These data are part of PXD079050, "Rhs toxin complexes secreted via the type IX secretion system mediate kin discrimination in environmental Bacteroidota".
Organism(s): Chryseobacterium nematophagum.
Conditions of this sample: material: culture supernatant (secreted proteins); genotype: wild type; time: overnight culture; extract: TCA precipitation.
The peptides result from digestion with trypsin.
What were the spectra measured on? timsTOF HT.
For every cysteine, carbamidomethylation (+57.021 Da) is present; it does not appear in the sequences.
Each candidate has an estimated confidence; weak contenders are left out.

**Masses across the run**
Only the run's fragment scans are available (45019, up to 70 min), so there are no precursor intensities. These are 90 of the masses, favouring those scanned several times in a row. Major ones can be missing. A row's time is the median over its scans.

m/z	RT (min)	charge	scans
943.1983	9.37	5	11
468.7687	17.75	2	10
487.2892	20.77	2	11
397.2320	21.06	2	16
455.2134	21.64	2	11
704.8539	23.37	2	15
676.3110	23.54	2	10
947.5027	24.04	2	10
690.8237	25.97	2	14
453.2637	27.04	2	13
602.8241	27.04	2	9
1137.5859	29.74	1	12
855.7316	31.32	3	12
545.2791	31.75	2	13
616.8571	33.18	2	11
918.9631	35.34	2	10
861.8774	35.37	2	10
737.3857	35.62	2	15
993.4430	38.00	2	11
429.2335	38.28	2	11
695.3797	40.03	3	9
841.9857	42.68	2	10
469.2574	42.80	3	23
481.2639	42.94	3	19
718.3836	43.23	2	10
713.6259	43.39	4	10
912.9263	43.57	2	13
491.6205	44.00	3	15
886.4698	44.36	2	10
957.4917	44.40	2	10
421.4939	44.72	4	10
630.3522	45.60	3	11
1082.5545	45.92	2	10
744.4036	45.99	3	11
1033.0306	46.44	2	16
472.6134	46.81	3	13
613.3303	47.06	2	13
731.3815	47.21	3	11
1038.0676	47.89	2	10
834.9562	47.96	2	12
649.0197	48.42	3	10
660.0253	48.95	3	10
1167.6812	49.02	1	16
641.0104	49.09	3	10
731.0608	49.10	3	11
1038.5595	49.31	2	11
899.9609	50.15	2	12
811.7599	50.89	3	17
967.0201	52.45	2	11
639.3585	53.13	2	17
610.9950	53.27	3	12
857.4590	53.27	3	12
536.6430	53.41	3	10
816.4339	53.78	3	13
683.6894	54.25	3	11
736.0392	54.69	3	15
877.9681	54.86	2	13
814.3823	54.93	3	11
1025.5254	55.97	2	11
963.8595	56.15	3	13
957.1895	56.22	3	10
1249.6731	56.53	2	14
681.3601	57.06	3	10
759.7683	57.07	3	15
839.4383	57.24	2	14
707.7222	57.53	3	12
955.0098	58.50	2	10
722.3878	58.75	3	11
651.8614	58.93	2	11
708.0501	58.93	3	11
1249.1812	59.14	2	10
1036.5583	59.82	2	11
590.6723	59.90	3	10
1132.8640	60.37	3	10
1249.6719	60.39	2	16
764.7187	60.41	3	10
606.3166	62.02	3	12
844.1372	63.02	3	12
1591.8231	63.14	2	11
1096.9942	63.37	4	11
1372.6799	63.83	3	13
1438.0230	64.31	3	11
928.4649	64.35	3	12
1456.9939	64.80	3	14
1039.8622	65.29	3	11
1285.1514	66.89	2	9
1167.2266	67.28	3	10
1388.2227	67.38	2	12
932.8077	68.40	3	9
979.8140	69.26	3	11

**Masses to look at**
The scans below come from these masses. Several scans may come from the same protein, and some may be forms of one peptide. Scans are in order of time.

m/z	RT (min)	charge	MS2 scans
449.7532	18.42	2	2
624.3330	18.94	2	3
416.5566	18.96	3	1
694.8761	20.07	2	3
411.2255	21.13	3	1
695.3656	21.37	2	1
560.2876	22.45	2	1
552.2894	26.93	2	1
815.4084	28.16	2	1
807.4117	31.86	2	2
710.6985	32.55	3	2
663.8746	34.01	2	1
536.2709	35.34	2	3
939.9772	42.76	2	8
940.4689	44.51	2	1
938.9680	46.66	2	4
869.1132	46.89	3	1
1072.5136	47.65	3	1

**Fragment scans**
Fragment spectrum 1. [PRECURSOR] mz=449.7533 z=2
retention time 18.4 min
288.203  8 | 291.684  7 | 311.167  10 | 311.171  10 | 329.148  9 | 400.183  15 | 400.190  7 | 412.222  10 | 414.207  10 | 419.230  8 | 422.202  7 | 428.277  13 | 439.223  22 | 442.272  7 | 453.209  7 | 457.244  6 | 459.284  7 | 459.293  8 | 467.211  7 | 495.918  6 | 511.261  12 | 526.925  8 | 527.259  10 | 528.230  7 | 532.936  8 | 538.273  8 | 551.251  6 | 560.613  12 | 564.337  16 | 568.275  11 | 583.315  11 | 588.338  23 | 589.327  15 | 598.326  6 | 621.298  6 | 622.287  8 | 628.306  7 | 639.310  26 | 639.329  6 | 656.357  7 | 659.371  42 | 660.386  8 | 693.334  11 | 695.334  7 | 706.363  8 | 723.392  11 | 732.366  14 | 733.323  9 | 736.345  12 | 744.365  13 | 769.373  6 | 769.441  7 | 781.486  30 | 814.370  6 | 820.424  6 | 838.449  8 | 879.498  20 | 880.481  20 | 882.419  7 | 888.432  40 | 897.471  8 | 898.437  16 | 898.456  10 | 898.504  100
Likeliest peptide: [Gln->pyro-Glu]-QKAEQAIK (confident)
Source protein: Peptide methionine sulfoxide reductase MsrA (msrA, A0A3M7LF26)
Ions assigned: 898.504 prec | 659.371 y6 | 639.310 b6 | 588.338 y5 | 568.275 b5 | 311.171 b3 | 622.287 b6-NH3 | 459.293 y4 | 422.202 b4-H2O | 442.272 y4-NH3 | 621.298 b6-H2O | 551.251 b5-NH3

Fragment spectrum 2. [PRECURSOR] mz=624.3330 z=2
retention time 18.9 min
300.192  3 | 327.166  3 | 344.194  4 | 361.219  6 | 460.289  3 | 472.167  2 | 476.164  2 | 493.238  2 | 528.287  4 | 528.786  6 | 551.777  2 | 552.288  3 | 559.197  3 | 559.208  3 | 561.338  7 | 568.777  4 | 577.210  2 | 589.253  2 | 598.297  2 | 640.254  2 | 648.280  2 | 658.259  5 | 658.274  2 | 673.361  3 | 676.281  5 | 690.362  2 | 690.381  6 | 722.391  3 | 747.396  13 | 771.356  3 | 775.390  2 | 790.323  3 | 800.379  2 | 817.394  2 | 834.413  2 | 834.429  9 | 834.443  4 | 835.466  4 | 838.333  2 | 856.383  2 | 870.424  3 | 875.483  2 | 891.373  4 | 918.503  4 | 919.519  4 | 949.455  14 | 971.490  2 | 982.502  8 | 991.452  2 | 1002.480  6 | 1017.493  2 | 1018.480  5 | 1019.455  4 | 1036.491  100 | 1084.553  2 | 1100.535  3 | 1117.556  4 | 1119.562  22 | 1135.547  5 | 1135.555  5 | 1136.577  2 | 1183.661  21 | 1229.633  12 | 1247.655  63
Likeliest peptide: KHM[Oxidation]LFQNSVK (fairly confident)
Source protein: Streptolysin O (D1632_04100, A0A3M7LEK3)
Ions assigned: 1247.655 prec | 1119.562 y9 | 982.502 y8 | 1002.480 b8 | 835.466 y7 | 918.503 y8-CH4SO | 722.391 y6 | 493.238 b8-NH3++ | 551.777 y9-NH3++

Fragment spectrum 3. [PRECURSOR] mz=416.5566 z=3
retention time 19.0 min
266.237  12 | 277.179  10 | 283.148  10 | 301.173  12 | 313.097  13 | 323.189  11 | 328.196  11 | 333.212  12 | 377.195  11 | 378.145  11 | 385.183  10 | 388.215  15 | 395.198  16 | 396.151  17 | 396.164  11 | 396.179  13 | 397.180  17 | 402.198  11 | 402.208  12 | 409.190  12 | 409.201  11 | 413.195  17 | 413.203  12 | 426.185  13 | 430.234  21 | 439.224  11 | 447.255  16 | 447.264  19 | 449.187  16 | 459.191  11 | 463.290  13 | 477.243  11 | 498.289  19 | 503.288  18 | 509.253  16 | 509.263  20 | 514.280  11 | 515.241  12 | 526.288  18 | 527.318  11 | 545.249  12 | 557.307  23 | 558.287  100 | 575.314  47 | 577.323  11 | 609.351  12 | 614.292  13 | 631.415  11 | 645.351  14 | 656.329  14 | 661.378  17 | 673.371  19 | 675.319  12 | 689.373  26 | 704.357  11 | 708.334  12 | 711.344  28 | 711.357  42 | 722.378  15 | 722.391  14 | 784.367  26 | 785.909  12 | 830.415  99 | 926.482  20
Likeliest peptide: KHM[Oxidation]LFQNSVK (confident)
Source protein: Streptolysin O (D1632_04100, A0A3M7LEK3)
Ions assigned: 558.287 y5-NH3 | 575.314 y5 | 557.307 y5-H2O | 430.234 y4-NH3 | 413.195 b3 | 447.255 y4 | 509.253 b4-NH3 | 722.378 y6 | 609.351 b5-CH4SO | 545.249 int(HM[Oxidation]LF) | 333.212 y3 | 396.164 b3-NH3

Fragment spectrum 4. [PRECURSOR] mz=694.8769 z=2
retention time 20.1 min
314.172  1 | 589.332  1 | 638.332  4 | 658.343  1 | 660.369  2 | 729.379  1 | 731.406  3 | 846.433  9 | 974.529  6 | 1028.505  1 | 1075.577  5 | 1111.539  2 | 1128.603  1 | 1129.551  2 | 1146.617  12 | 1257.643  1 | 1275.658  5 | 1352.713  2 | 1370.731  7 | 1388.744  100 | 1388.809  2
Likeliest peptide: LEATKDAANNTLK (confident)
Source protein: Streptolysin O (D1632_04100, A0A3M7LEK3)
Ions assigned: 1388.744 prec | 1146.617 y11 | 846.433 y8 | 974.529 y9 | 1075.577 y10 | 1275.658 y12 | 638.332 y12++ | 731.406 y7 | 1111.539 b11-H2O | 1129.551 b11 | 660.369 y6 | 1257.643 y12-H2O | 658.343 b6 | 314.172 b3 | 589.332 y5 | 1128.603 y11-H2O | 729.379 b7 | 1028.505 b10

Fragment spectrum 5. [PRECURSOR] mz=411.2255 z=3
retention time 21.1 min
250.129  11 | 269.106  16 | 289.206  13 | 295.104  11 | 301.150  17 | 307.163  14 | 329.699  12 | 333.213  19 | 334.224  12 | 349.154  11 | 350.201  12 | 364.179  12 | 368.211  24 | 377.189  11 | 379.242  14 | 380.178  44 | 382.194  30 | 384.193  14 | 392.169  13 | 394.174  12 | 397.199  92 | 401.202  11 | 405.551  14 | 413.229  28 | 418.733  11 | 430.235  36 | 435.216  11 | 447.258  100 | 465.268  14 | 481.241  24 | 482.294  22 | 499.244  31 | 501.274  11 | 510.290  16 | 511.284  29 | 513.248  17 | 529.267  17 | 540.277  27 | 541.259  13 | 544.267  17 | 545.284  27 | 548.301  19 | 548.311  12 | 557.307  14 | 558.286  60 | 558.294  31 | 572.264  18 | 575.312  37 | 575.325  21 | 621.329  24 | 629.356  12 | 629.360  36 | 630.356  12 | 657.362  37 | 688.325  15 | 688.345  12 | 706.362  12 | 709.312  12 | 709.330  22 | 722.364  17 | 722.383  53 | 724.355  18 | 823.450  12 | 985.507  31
Against scan 3, the neutral mass is about 15.99 Da lighter. Recurring here: scan 3's y3, y4, y5 and y6. Shifted by that mass: scan 3's b3 to 397.199.
Likeliest peptide: KHMLFQNSVK (confident)
Source protein: Streptolysin O (D1632_04100, A0A3M7LEK3)
Ions assigned: 447.258 y4 | 397.199 b3 | 558.286 y5-NH3 | 722.383 y6 | 380.178 b3-NH3 | 657.362 b5 | 575.312 y5 | 430.235 y4-NH3 | 629.360 a5 | 382.194 int(HML) | 482.294 a4 | 333.213 y3 | 301.150 int(NSV) | 510.290 b4 | 405.551 prec-NH3+++ | 557.307 y5-H2O

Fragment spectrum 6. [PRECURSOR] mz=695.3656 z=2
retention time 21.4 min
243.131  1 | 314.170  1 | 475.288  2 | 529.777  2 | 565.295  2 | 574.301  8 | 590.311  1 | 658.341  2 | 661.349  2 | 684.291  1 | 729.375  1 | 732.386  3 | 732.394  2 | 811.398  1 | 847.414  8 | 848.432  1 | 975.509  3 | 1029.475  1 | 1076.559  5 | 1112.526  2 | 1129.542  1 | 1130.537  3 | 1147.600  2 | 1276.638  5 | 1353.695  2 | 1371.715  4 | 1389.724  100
Relative to scan 4, the neutral mass is about 0.98 Da heavier. Shared peaks include that scan's b3, b6 and b7. Moved by the same mass: scan 4's b10 to 1029.475, b11 to 1130.537, y5 to 590.311, y6 to 661.349, y7 to 732.386.
Likeliest peptide: LEATKDAAN[Deamidated]NTLK (fairly confident); else LEATKDAANN[Deamidated]TLK (doubtful)
The doubt is over which residue is modified.
Source protein: Streptolysin O (D1632_04100, A0A3M7LEK3)
Ions assigned for the first candidate: 1389.724 prec | 574.301 y11++ | 847.414 y8 | 1076.559 y10 | 1276.638 y12 | 975.509 y9 | 732.386 y7 | 1130.537 b11 | 1147.600 y11 | 661.349 y6 | 658.341 b6 | 475.288 y4 | 529.777 y10-H2O++ | 565.295 y11-H2O++ | 1112.526 b11-H2O | 590.311 y5 | 314.170 b3 | 729.375 b7 | 243.131 b2 | 1029.475 b10

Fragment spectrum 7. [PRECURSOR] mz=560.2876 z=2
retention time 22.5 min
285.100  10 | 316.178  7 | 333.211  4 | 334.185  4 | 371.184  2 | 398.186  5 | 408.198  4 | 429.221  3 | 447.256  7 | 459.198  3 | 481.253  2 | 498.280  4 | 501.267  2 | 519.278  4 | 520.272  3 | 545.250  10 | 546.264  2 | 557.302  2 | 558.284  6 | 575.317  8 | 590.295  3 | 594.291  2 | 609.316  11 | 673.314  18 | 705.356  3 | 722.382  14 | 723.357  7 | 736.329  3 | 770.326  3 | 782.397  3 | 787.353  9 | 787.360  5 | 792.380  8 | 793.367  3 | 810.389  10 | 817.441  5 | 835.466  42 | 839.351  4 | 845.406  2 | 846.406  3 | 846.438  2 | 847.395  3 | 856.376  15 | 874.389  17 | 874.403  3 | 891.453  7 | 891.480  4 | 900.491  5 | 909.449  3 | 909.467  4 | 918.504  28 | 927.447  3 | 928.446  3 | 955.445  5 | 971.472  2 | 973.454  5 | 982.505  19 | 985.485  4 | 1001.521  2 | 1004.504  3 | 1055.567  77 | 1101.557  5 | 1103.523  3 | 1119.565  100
Against scan 3, this peptide measures about 128.09 Da lighter. Recurring here: that scan's y3, y4, y5 and y6. Shifted by that mass: scan 3's b3 to 285.100 (b2 here).
Likeliest peptide: HM[Oxidation]LFQNSVK (confident)
Source protein: Streptolysin O (D1632_04100, A0A3M7LEK3)
Ions assigned: 1119.565 prec | 835.466 y7 | 918.504 y8-CH4SO | 982.505 y8 | 673.314 b5 | 874.389 b7 | 856.376 b7-H2O | 722.382 y6 | 609.316 b5-CH4SO | 285.100 b2 | 810.389 b7-CH4SO | 545.250 b4 | 787.353 b6 | 575.317 y5 | 723.357 b6-CH4SO | 447.256 y4 | 558.284 y5-NH3 | 398.186 b3 | 955.445 b8-H2O | 973.454 b8 | 817.441 y7-H2O | 334.185 b3-CH4SO | 333.211 y3 | 705.356 y6-NH3 | 770.326 b6-NH3 | 481.253 b4-CH4SO | 557.302 y5-H2O

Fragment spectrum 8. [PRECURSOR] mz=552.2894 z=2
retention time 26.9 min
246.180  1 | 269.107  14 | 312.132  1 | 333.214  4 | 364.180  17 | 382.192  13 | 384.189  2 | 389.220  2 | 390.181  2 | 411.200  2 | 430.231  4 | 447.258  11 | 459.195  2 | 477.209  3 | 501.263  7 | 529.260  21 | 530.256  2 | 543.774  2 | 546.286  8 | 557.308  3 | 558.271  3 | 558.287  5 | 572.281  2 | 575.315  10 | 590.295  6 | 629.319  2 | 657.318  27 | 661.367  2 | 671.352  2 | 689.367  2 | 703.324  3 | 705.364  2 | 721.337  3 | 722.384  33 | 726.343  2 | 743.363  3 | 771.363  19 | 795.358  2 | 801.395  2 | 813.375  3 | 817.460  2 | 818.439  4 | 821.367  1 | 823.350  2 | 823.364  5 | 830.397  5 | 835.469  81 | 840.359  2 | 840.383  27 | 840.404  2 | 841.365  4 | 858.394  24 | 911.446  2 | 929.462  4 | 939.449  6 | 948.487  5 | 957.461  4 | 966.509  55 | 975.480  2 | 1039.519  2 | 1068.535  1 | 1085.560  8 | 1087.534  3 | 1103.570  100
Relative to scan 7, this peptide measures about 16.00 Da lighter. The peaks in common include scan 7's y3, y4, y5, y6 and y7. Shifted by that mass: scan 7's b2 to 269.107, b3 to 382.192, b4 to 529.260, b5 to 657.318, b6 to 771.363.
Likeliest peptide: HMLFQNSVK (confident)
Source protein: Streptolysin O (D1632_04100, A0A3M7LEK3)
Ions assigned: 1103.570 prec | 835.469 y7 | 966.509 y8 | 722.384 y6 | 657.318 b5 | 840.383 b7-H2O | 858.394 b7 | 529.260 b4 | 771.363 b6 | 364.180 b3-H2O | 269.107 b2 | 382.192 b3 | 447.258 y4 | 575.315 y5 | 501.263 a4 | 939.449 b8-H2O | 830.397 a7 | 558.287 y5-NH3 | 957.461 b8 | 333.214 y3 | 818.439 y7-NH3 | 430.231 y4-NH3 | 841.365 b7-NH3 | 929.462 a8 | 477.209 int(FQNS) | 557.308 y5-H2O | 743.363 a6 | 543.774 prec-NH3++ | 705.364 y6-NH3 | 389.220 int(LFQ) | 390.181 int(FQN) | 629.319 a5 | 817.460 y7-H2O | 246.180 y2

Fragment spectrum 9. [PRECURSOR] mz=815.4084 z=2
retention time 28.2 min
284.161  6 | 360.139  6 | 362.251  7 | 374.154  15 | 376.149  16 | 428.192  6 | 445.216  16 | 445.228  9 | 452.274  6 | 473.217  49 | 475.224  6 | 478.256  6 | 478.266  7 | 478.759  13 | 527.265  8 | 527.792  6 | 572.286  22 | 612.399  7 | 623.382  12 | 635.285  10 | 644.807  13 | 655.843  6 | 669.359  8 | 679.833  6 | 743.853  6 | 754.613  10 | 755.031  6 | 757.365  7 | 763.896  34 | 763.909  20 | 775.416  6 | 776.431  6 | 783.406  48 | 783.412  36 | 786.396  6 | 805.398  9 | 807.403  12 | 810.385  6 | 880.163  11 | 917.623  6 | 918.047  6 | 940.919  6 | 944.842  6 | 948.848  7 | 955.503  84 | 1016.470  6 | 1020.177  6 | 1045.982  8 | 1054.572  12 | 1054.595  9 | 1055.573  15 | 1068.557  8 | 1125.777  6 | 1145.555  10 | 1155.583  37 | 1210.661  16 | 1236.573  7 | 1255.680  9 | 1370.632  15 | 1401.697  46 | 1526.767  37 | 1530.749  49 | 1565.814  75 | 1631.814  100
Likeliest peptide: VEM[Oxidation]VSDDSKYVTIK (confident)
Source protein: Biotin carboxyl carrier protein of acetyl-CoA carboxylase (accB, A0A3M7L821)
Ions assigned: 1530.749 y13 | 783.406 prec-CH4SO++ | 1401.697 y12 | 1155.583 y10 | 376.149 b3 | 1370.632 b12 | 623.382 y5 | 635.285 b11++ | 1068.557 y9 | 757.365 y13-NH3++ | 475.224 b4

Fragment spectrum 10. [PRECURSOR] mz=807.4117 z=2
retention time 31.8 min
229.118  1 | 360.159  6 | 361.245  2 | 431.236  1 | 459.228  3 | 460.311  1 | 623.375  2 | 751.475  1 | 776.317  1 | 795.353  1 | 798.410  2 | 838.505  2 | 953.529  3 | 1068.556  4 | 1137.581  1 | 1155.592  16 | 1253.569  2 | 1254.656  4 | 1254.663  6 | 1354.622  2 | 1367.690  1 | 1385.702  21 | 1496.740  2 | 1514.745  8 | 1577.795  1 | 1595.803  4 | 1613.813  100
Relative to scan 9, the neutral mass is about 15.99 Da lighter. Recurring here: scan 9's y5, y9 and y10. Shifted by that mass: that scan's b3 to 360.159, b4 to 459.228, b12 to 1354.622, y12 to 1385.702, y13 to 1514.745.
Likeliest peptide: VEMVSDDSKYVTIK (confident)
Source protein: Biotin carboxyl carrier protein of acetyl-CoA carboxylase (accB, A0A3M7L821)
Ions assigned: 1613.813 prec | 1385.702 y12 | 1155.592 y10 | 1514.745 y13 | 360.159 b3 | 1068.556 y9 | 1254.656 y11 | 953.529 y8 | 459.228 b4 | 838.505 y7 | 1496.740 y13-H2O | 623.375 y5 | 1354.622 b12 | 361.245 y3 | 1253.569 b11 | 798.410 prec-H2O++ | 229.118 b2 | 1367.690 y12-H2O | 431.236 a4 | 1137.581 y10-H2O | 460.311 y4 | 751.475 y6 | 776.317 b7

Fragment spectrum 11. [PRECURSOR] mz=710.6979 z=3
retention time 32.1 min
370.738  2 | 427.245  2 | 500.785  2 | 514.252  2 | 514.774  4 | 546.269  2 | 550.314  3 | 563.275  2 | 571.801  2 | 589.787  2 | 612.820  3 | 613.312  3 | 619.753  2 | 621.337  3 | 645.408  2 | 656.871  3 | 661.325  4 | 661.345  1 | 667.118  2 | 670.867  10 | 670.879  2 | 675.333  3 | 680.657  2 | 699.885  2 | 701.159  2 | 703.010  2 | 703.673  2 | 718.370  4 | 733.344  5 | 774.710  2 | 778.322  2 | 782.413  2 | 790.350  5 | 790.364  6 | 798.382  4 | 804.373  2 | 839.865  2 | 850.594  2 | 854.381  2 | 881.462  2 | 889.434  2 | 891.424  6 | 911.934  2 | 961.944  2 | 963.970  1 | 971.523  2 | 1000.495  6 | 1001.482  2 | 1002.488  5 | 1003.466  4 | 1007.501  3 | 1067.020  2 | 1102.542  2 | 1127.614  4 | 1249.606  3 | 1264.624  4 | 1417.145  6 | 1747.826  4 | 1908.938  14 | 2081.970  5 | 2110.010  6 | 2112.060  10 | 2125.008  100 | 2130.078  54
Likeliest peptide: KPSPDKEVFVNVGDEVAN[Deamidated]GK (leaning)
Source protein: Biotin carboxyl carrier protein of acetyl-CoA carboxylase (accB, A0A3M7L821), if the peptide is right
Ions assigned: 2130.078 prec | 1908.938 b18-H2O | 670.867 b12++ | 790.364 y8 | 733.344 y7 | 1003.466 y10 | 1127.614 b10 | 514.774 b9++ | 612.820 b11-NH3++ | 1249.606 y12 | 621.337 b11++ | 782.413 b7 | 889.434 y9 | 1102.542 y11 | 881.462 b8 | 1001.482 y19++ | 963.970 b18++

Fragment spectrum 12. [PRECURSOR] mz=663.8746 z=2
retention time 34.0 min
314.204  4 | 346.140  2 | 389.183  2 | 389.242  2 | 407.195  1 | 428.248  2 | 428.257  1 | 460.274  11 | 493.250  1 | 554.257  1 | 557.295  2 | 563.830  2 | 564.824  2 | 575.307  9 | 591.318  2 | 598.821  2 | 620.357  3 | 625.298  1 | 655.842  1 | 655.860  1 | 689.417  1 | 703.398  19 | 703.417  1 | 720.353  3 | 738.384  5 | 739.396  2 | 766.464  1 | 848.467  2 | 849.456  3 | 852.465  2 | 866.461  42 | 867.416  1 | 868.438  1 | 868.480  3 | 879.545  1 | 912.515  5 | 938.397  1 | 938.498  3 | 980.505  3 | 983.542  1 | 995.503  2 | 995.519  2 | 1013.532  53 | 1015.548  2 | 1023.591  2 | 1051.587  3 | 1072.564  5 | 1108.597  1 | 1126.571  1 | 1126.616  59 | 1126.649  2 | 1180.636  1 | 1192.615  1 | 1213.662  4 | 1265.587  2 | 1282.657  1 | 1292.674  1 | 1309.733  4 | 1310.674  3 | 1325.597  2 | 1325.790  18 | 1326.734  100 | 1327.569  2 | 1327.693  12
Likeliest peptide: SIIFYKDAIEK (confident)
Source protein: Peptide methionine sulfoxide reductase MsrA (msrA, A0A3M7LF26)
Ions assigned: 1326.734 prec | 1126.616 y9 | 1013.532 y8 | 866.461 y7 | 703.398 y6 | 460.274 y4 | 575.307 y5 | 314.204 b3 | 938.498 b8 | 1051.587 b9 | 620.357 y10++ | 849.456 b7-H2O | 1023.591 a9 | 557.295 y5-H2O | 389.242 y3 | 848.467 y7-H2O | 995.519 y8-H2O | 428.248 int(KDAI) | 1108.597 y9-H2O | 1180.636 b10 | 407.195 int(YKD)

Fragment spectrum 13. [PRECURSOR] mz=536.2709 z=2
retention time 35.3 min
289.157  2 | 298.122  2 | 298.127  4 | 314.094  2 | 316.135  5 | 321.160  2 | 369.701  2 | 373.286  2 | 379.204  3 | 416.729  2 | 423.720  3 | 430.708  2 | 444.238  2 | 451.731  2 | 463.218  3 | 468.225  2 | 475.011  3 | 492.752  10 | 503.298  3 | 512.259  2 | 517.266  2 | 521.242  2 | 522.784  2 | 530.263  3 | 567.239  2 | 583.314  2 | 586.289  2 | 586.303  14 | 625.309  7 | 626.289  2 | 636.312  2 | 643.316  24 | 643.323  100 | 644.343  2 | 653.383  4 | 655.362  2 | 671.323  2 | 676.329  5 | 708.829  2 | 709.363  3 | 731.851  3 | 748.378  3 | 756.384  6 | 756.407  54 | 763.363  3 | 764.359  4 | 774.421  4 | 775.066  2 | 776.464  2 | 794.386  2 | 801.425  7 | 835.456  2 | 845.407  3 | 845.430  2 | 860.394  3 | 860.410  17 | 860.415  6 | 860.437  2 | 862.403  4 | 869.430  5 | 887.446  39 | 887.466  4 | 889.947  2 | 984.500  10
Likeliest peptide: SPMIGTFYR (confident)
Source protein: Biotin carboxyl carrier protein of acetyl-CoA carboxylase (accB, A0A3M7L821)
Ions assigned: 643.323 y5 | 756.407 y6 | 887.446 y7 | 586.303 y4 | 984.500 y8 | 492.752 y8++ | 625.309 y5-H2O | 869.430 y7-H2O | 316.135 b3 | 321.160 y2-NH3 | 298.122 b3-H2O | 468.225 b5-H2O | 369.701 y6-H2O++ | 626.289 y5-NH3

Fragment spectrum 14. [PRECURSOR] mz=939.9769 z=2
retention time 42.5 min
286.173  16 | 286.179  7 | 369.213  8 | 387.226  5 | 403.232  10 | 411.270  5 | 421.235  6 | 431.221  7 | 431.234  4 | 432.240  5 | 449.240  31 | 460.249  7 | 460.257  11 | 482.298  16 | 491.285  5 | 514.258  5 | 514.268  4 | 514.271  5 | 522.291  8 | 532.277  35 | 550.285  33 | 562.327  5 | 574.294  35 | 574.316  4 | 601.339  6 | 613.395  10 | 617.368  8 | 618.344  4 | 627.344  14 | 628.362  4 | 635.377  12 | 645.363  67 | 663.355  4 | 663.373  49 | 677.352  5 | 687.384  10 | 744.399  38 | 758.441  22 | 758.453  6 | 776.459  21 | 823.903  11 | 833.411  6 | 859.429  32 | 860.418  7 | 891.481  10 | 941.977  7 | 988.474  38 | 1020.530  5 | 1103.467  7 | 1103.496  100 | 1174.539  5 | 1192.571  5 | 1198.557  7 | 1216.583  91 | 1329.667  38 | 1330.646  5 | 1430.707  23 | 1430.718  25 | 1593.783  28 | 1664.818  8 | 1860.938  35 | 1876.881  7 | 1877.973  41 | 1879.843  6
Likeliest peptide: TLAYTIIDEDGINGGGAAK (confident)
Source protein: Streptolysin O (D1632_04100, A0A3M7LEK3)
Ions assigned: 1103.496 y12 | 1216.583 y13 | 645.363 b6-H2O | 663.373 b6 | 744.399 y9 | 1329.667 y14 | 988.474 y11 | 532.277 b5-H2O | 574.294 y7 | 550.285 b5 | 859.429 y10 | 449.240 b4 | 1593.783 y16 | 1430.707 y15 | 758.441 b7-H2O | 776.459 b7 | 635.377 a6 | 823.903 y17-H2O++ | 403.232 y5 | 687.384 y8 | 891.481 b8 | 522.291 a5 | 1664.818 y17 | 1198.557 y13-H2O | 286.179 b3 | 460.249 y6 | 1192.571 b11 | 491.285 int(YTII) | 1020.530 b9 | 431.234 b4-H2O

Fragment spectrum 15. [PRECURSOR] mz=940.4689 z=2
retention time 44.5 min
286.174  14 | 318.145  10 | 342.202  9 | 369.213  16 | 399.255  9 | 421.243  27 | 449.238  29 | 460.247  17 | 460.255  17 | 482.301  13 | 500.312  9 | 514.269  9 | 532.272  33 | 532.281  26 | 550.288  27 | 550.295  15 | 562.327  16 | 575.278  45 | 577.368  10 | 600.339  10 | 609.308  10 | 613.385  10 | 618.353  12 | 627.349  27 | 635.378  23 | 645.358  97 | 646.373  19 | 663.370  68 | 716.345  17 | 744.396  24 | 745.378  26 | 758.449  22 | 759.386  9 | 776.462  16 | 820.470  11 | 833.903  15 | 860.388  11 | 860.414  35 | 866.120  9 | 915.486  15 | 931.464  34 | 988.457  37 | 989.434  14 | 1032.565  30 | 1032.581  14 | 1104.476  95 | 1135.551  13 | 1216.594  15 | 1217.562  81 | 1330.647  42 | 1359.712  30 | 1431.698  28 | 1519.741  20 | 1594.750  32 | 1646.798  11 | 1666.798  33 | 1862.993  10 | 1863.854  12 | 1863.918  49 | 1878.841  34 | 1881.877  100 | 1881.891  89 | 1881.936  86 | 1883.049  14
Compared with scan 14, the neutral mass is about 0.98 Da heavier. Recurring here: scan 14's b3, b4, b5, b6, b7 and y6. Shifted by that mass: scan 14's y7 to 575.278, y9 to 745.378, y10 to 860.414, y12 to 1104.476, y13 to 1217.562.
Likeliest peptide: TLAYTIIDEDGIN[Deamidated]GGGAAK (confident)
Source protein: Streptolysin O (D1632_04100, A0A3M7LEK3)
Ions assigned: 645.358 b6-H2O | 1104.476 y12 | 1217.562 y13 | 663.370 b6 | 575.278 y7 | 1330.647 y14 | 860.414 y10 | 931.464 prec-H2O++ | 532.272 b5-H2O | 1594.750 y16 | 449.238 b4 | 1431.698 y15 | 421.243 a4 | 550.288 b5 | 745.378 y9 | 635.378 a6 | 758.449 b7-H2O | 716.345 y15++ | 460.255 y6 | 776.462 b7 | 286.174 b3 | 989.434 y11 | 1135.551 b10 | 342.202 int(IID)

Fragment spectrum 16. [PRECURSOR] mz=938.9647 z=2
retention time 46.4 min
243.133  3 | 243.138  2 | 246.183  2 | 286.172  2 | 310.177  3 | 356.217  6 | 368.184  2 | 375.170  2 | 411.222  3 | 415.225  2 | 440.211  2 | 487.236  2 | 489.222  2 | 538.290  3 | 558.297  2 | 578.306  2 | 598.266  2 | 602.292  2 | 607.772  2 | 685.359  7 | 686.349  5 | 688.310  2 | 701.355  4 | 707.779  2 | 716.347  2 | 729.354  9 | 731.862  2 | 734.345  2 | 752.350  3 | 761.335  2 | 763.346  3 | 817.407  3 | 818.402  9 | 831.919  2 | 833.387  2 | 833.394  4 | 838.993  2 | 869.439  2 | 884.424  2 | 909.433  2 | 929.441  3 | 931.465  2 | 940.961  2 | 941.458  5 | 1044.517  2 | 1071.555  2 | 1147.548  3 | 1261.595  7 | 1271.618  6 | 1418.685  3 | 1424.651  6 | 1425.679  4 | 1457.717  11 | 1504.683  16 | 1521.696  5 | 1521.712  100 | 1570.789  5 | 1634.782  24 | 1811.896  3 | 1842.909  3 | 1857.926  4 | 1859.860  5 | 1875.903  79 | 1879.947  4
Likeliest peptide: IELPYNSNLM[Oxidation]QFTYK (confident)
Source protein: Streptolysin O (D1632_04100, A0A3M7LEK3)
Ions assigned: 1521.712 y12 | 1634.782 y13 | 1504.683 y12-NH3 | 1261.595 y10 | 356.217 b3 | 1424.651 y11 | 1570.789 y13-CH4SO | 686.349 y5 | 411.222 y3 | 243.133 b2 | 817.407 b7 | 752.350 y12-H2O++ | 929.441 y7-NH3 | 310.177 y2 | 1147.548 y9 | 375.170 int(NLM[Oxidation]) | 1044.517 b9 | 833.387 y6 | 558.297 y4 | 931.465 b8

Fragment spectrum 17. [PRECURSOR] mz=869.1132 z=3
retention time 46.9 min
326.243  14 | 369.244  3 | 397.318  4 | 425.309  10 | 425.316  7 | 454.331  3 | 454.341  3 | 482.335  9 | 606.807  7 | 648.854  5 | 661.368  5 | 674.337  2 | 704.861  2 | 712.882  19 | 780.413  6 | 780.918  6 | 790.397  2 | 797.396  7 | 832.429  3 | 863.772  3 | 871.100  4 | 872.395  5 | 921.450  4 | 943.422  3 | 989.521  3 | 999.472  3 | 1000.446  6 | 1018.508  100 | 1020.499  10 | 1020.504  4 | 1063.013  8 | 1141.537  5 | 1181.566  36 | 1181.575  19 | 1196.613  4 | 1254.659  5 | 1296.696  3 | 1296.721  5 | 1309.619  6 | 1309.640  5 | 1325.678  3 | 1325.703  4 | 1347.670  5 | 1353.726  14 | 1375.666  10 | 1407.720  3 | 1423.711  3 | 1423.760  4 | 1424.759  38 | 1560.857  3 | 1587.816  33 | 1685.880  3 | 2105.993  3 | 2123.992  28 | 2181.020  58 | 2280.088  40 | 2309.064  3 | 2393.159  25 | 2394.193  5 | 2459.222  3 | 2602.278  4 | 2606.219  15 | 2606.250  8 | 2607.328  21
Likeliest peptide: none found

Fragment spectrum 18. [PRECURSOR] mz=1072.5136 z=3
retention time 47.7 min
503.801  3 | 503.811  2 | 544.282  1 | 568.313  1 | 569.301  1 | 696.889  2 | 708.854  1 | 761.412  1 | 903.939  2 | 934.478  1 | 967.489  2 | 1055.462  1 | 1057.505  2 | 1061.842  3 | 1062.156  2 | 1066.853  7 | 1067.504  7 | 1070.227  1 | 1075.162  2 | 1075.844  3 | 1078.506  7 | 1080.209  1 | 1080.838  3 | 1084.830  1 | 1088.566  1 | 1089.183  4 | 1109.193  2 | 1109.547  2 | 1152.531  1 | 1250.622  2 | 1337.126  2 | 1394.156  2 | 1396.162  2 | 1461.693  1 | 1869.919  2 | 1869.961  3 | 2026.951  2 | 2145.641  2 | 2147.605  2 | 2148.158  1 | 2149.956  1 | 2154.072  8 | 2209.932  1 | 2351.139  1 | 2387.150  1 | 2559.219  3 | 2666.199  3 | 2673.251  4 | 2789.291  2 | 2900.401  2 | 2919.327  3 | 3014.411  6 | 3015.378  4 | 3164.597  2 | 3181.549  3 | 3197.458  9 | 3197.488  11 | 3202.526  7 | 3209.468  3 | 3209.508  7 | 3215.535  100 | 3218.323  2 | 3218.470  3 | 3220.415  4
Likeliest peptide: SIDLNNGDSSDDISFNEGSEIPLGSITYKK (fairly confident)
Source protein: Streptolysin O (D1632_04100, A0A3M7LEK3)
Ions assigned: 3215.535 prec | 1066.853 prec-NH3+++ | 2673.251 y25 | 3015.378 y28 | 2559.219 y24 | 503.801 y9++ | 1869.961 y17 | 2900.401 y27 | 1394.156 y26++ | 1337.126 y25++ | 696.889 y13++ | 2387.150 y22 | 2209.932 b21 | 761.412 y14++

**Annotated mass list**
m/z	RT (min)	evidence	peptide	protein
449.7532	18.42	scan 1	[Gln->pyro-Glu]-QKAEQAIK	msrA
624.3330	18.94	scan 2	KHM[Oxidation]LFQNSVK	Streptolysin O (A0A3M7LEK3)
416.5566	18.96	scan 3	KHM[Oxidation]LFQNSVK	Streptolysin O (A0A3M7LEK3)
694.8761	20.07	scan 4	LEATKDAANNTLK	Streptolysin O (A0A3M7LEK3)
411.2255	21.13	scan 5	KHMLFQNSVK	Streptolysin O (A0A3M7LEK3)
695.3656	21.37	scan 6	LEATKDAAN[Deamidated]NTLK (site uncertain)	Streptolysin O (A0A3M7LEK3)
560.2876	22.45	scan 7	HM[Oxidation]LFQNSVK	Streptolysin O (A0A3M7LEK3)
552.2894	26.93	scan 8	HMLFQNSVK	Streptolysin O (A0A3M7LEK3)
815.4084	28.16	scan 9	VEM[Oxidation]VSDDSKYVTIK	accB
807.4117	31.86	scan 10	VEMVSDDSKYVTIK	accB
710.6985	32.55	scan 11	KPSPDKEVFVNVGDEVAN[Deamidated]GK (uncertain)	accB, if the peptide is right
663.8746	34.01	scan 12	SIIFYKDAIEK	msrA
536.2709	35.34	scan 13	SPMIGTFYR	accB
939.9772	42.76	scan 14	TLAYTIIDEDGINGGGAAK	Streptolysin O (A0A3M7LEK3)
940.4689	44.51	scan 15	TLAYTIIDEDGIN[Deamidated]GGGAAK	Streptolysin O (A0A3M7LEK3)
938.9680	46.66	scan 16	IELPYNSNLM[Oxidation]QFTYK	Streptolysin O (A0A3M7LEK3)
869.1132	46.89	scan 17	unassigned	-
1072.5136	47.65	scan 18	SIDLNNGDSSDDISFNEGSEIPLGSITYKK	Streptolysin O (A0A3M7LEK3)

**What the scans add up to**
- Scans 1 and 12: 2 peptides of Peptide methionine sulfoxide reductase MsrA (msrA, A0A3M7LF26). These scans cover residues 100-118 of its 185 residues.
- Scans 2, 3, 4, 5, 6, 7, 8, 14, 15, 16 and 18: 6 peptides of Streptolysin O (D1632_04100, A0A3M7LEK3). These scans cover residues 427-441, 447-485 and 497-528 of its 534 residues.
- Scans 9, 10 and 13: 2 peptides of Biotin carboxyl carrier protein of acetyl-CoA carboxylase (accB, A0A3M7L821). These scans cover residues 74-96 of its 161 residues. Scan 11 may belong here too.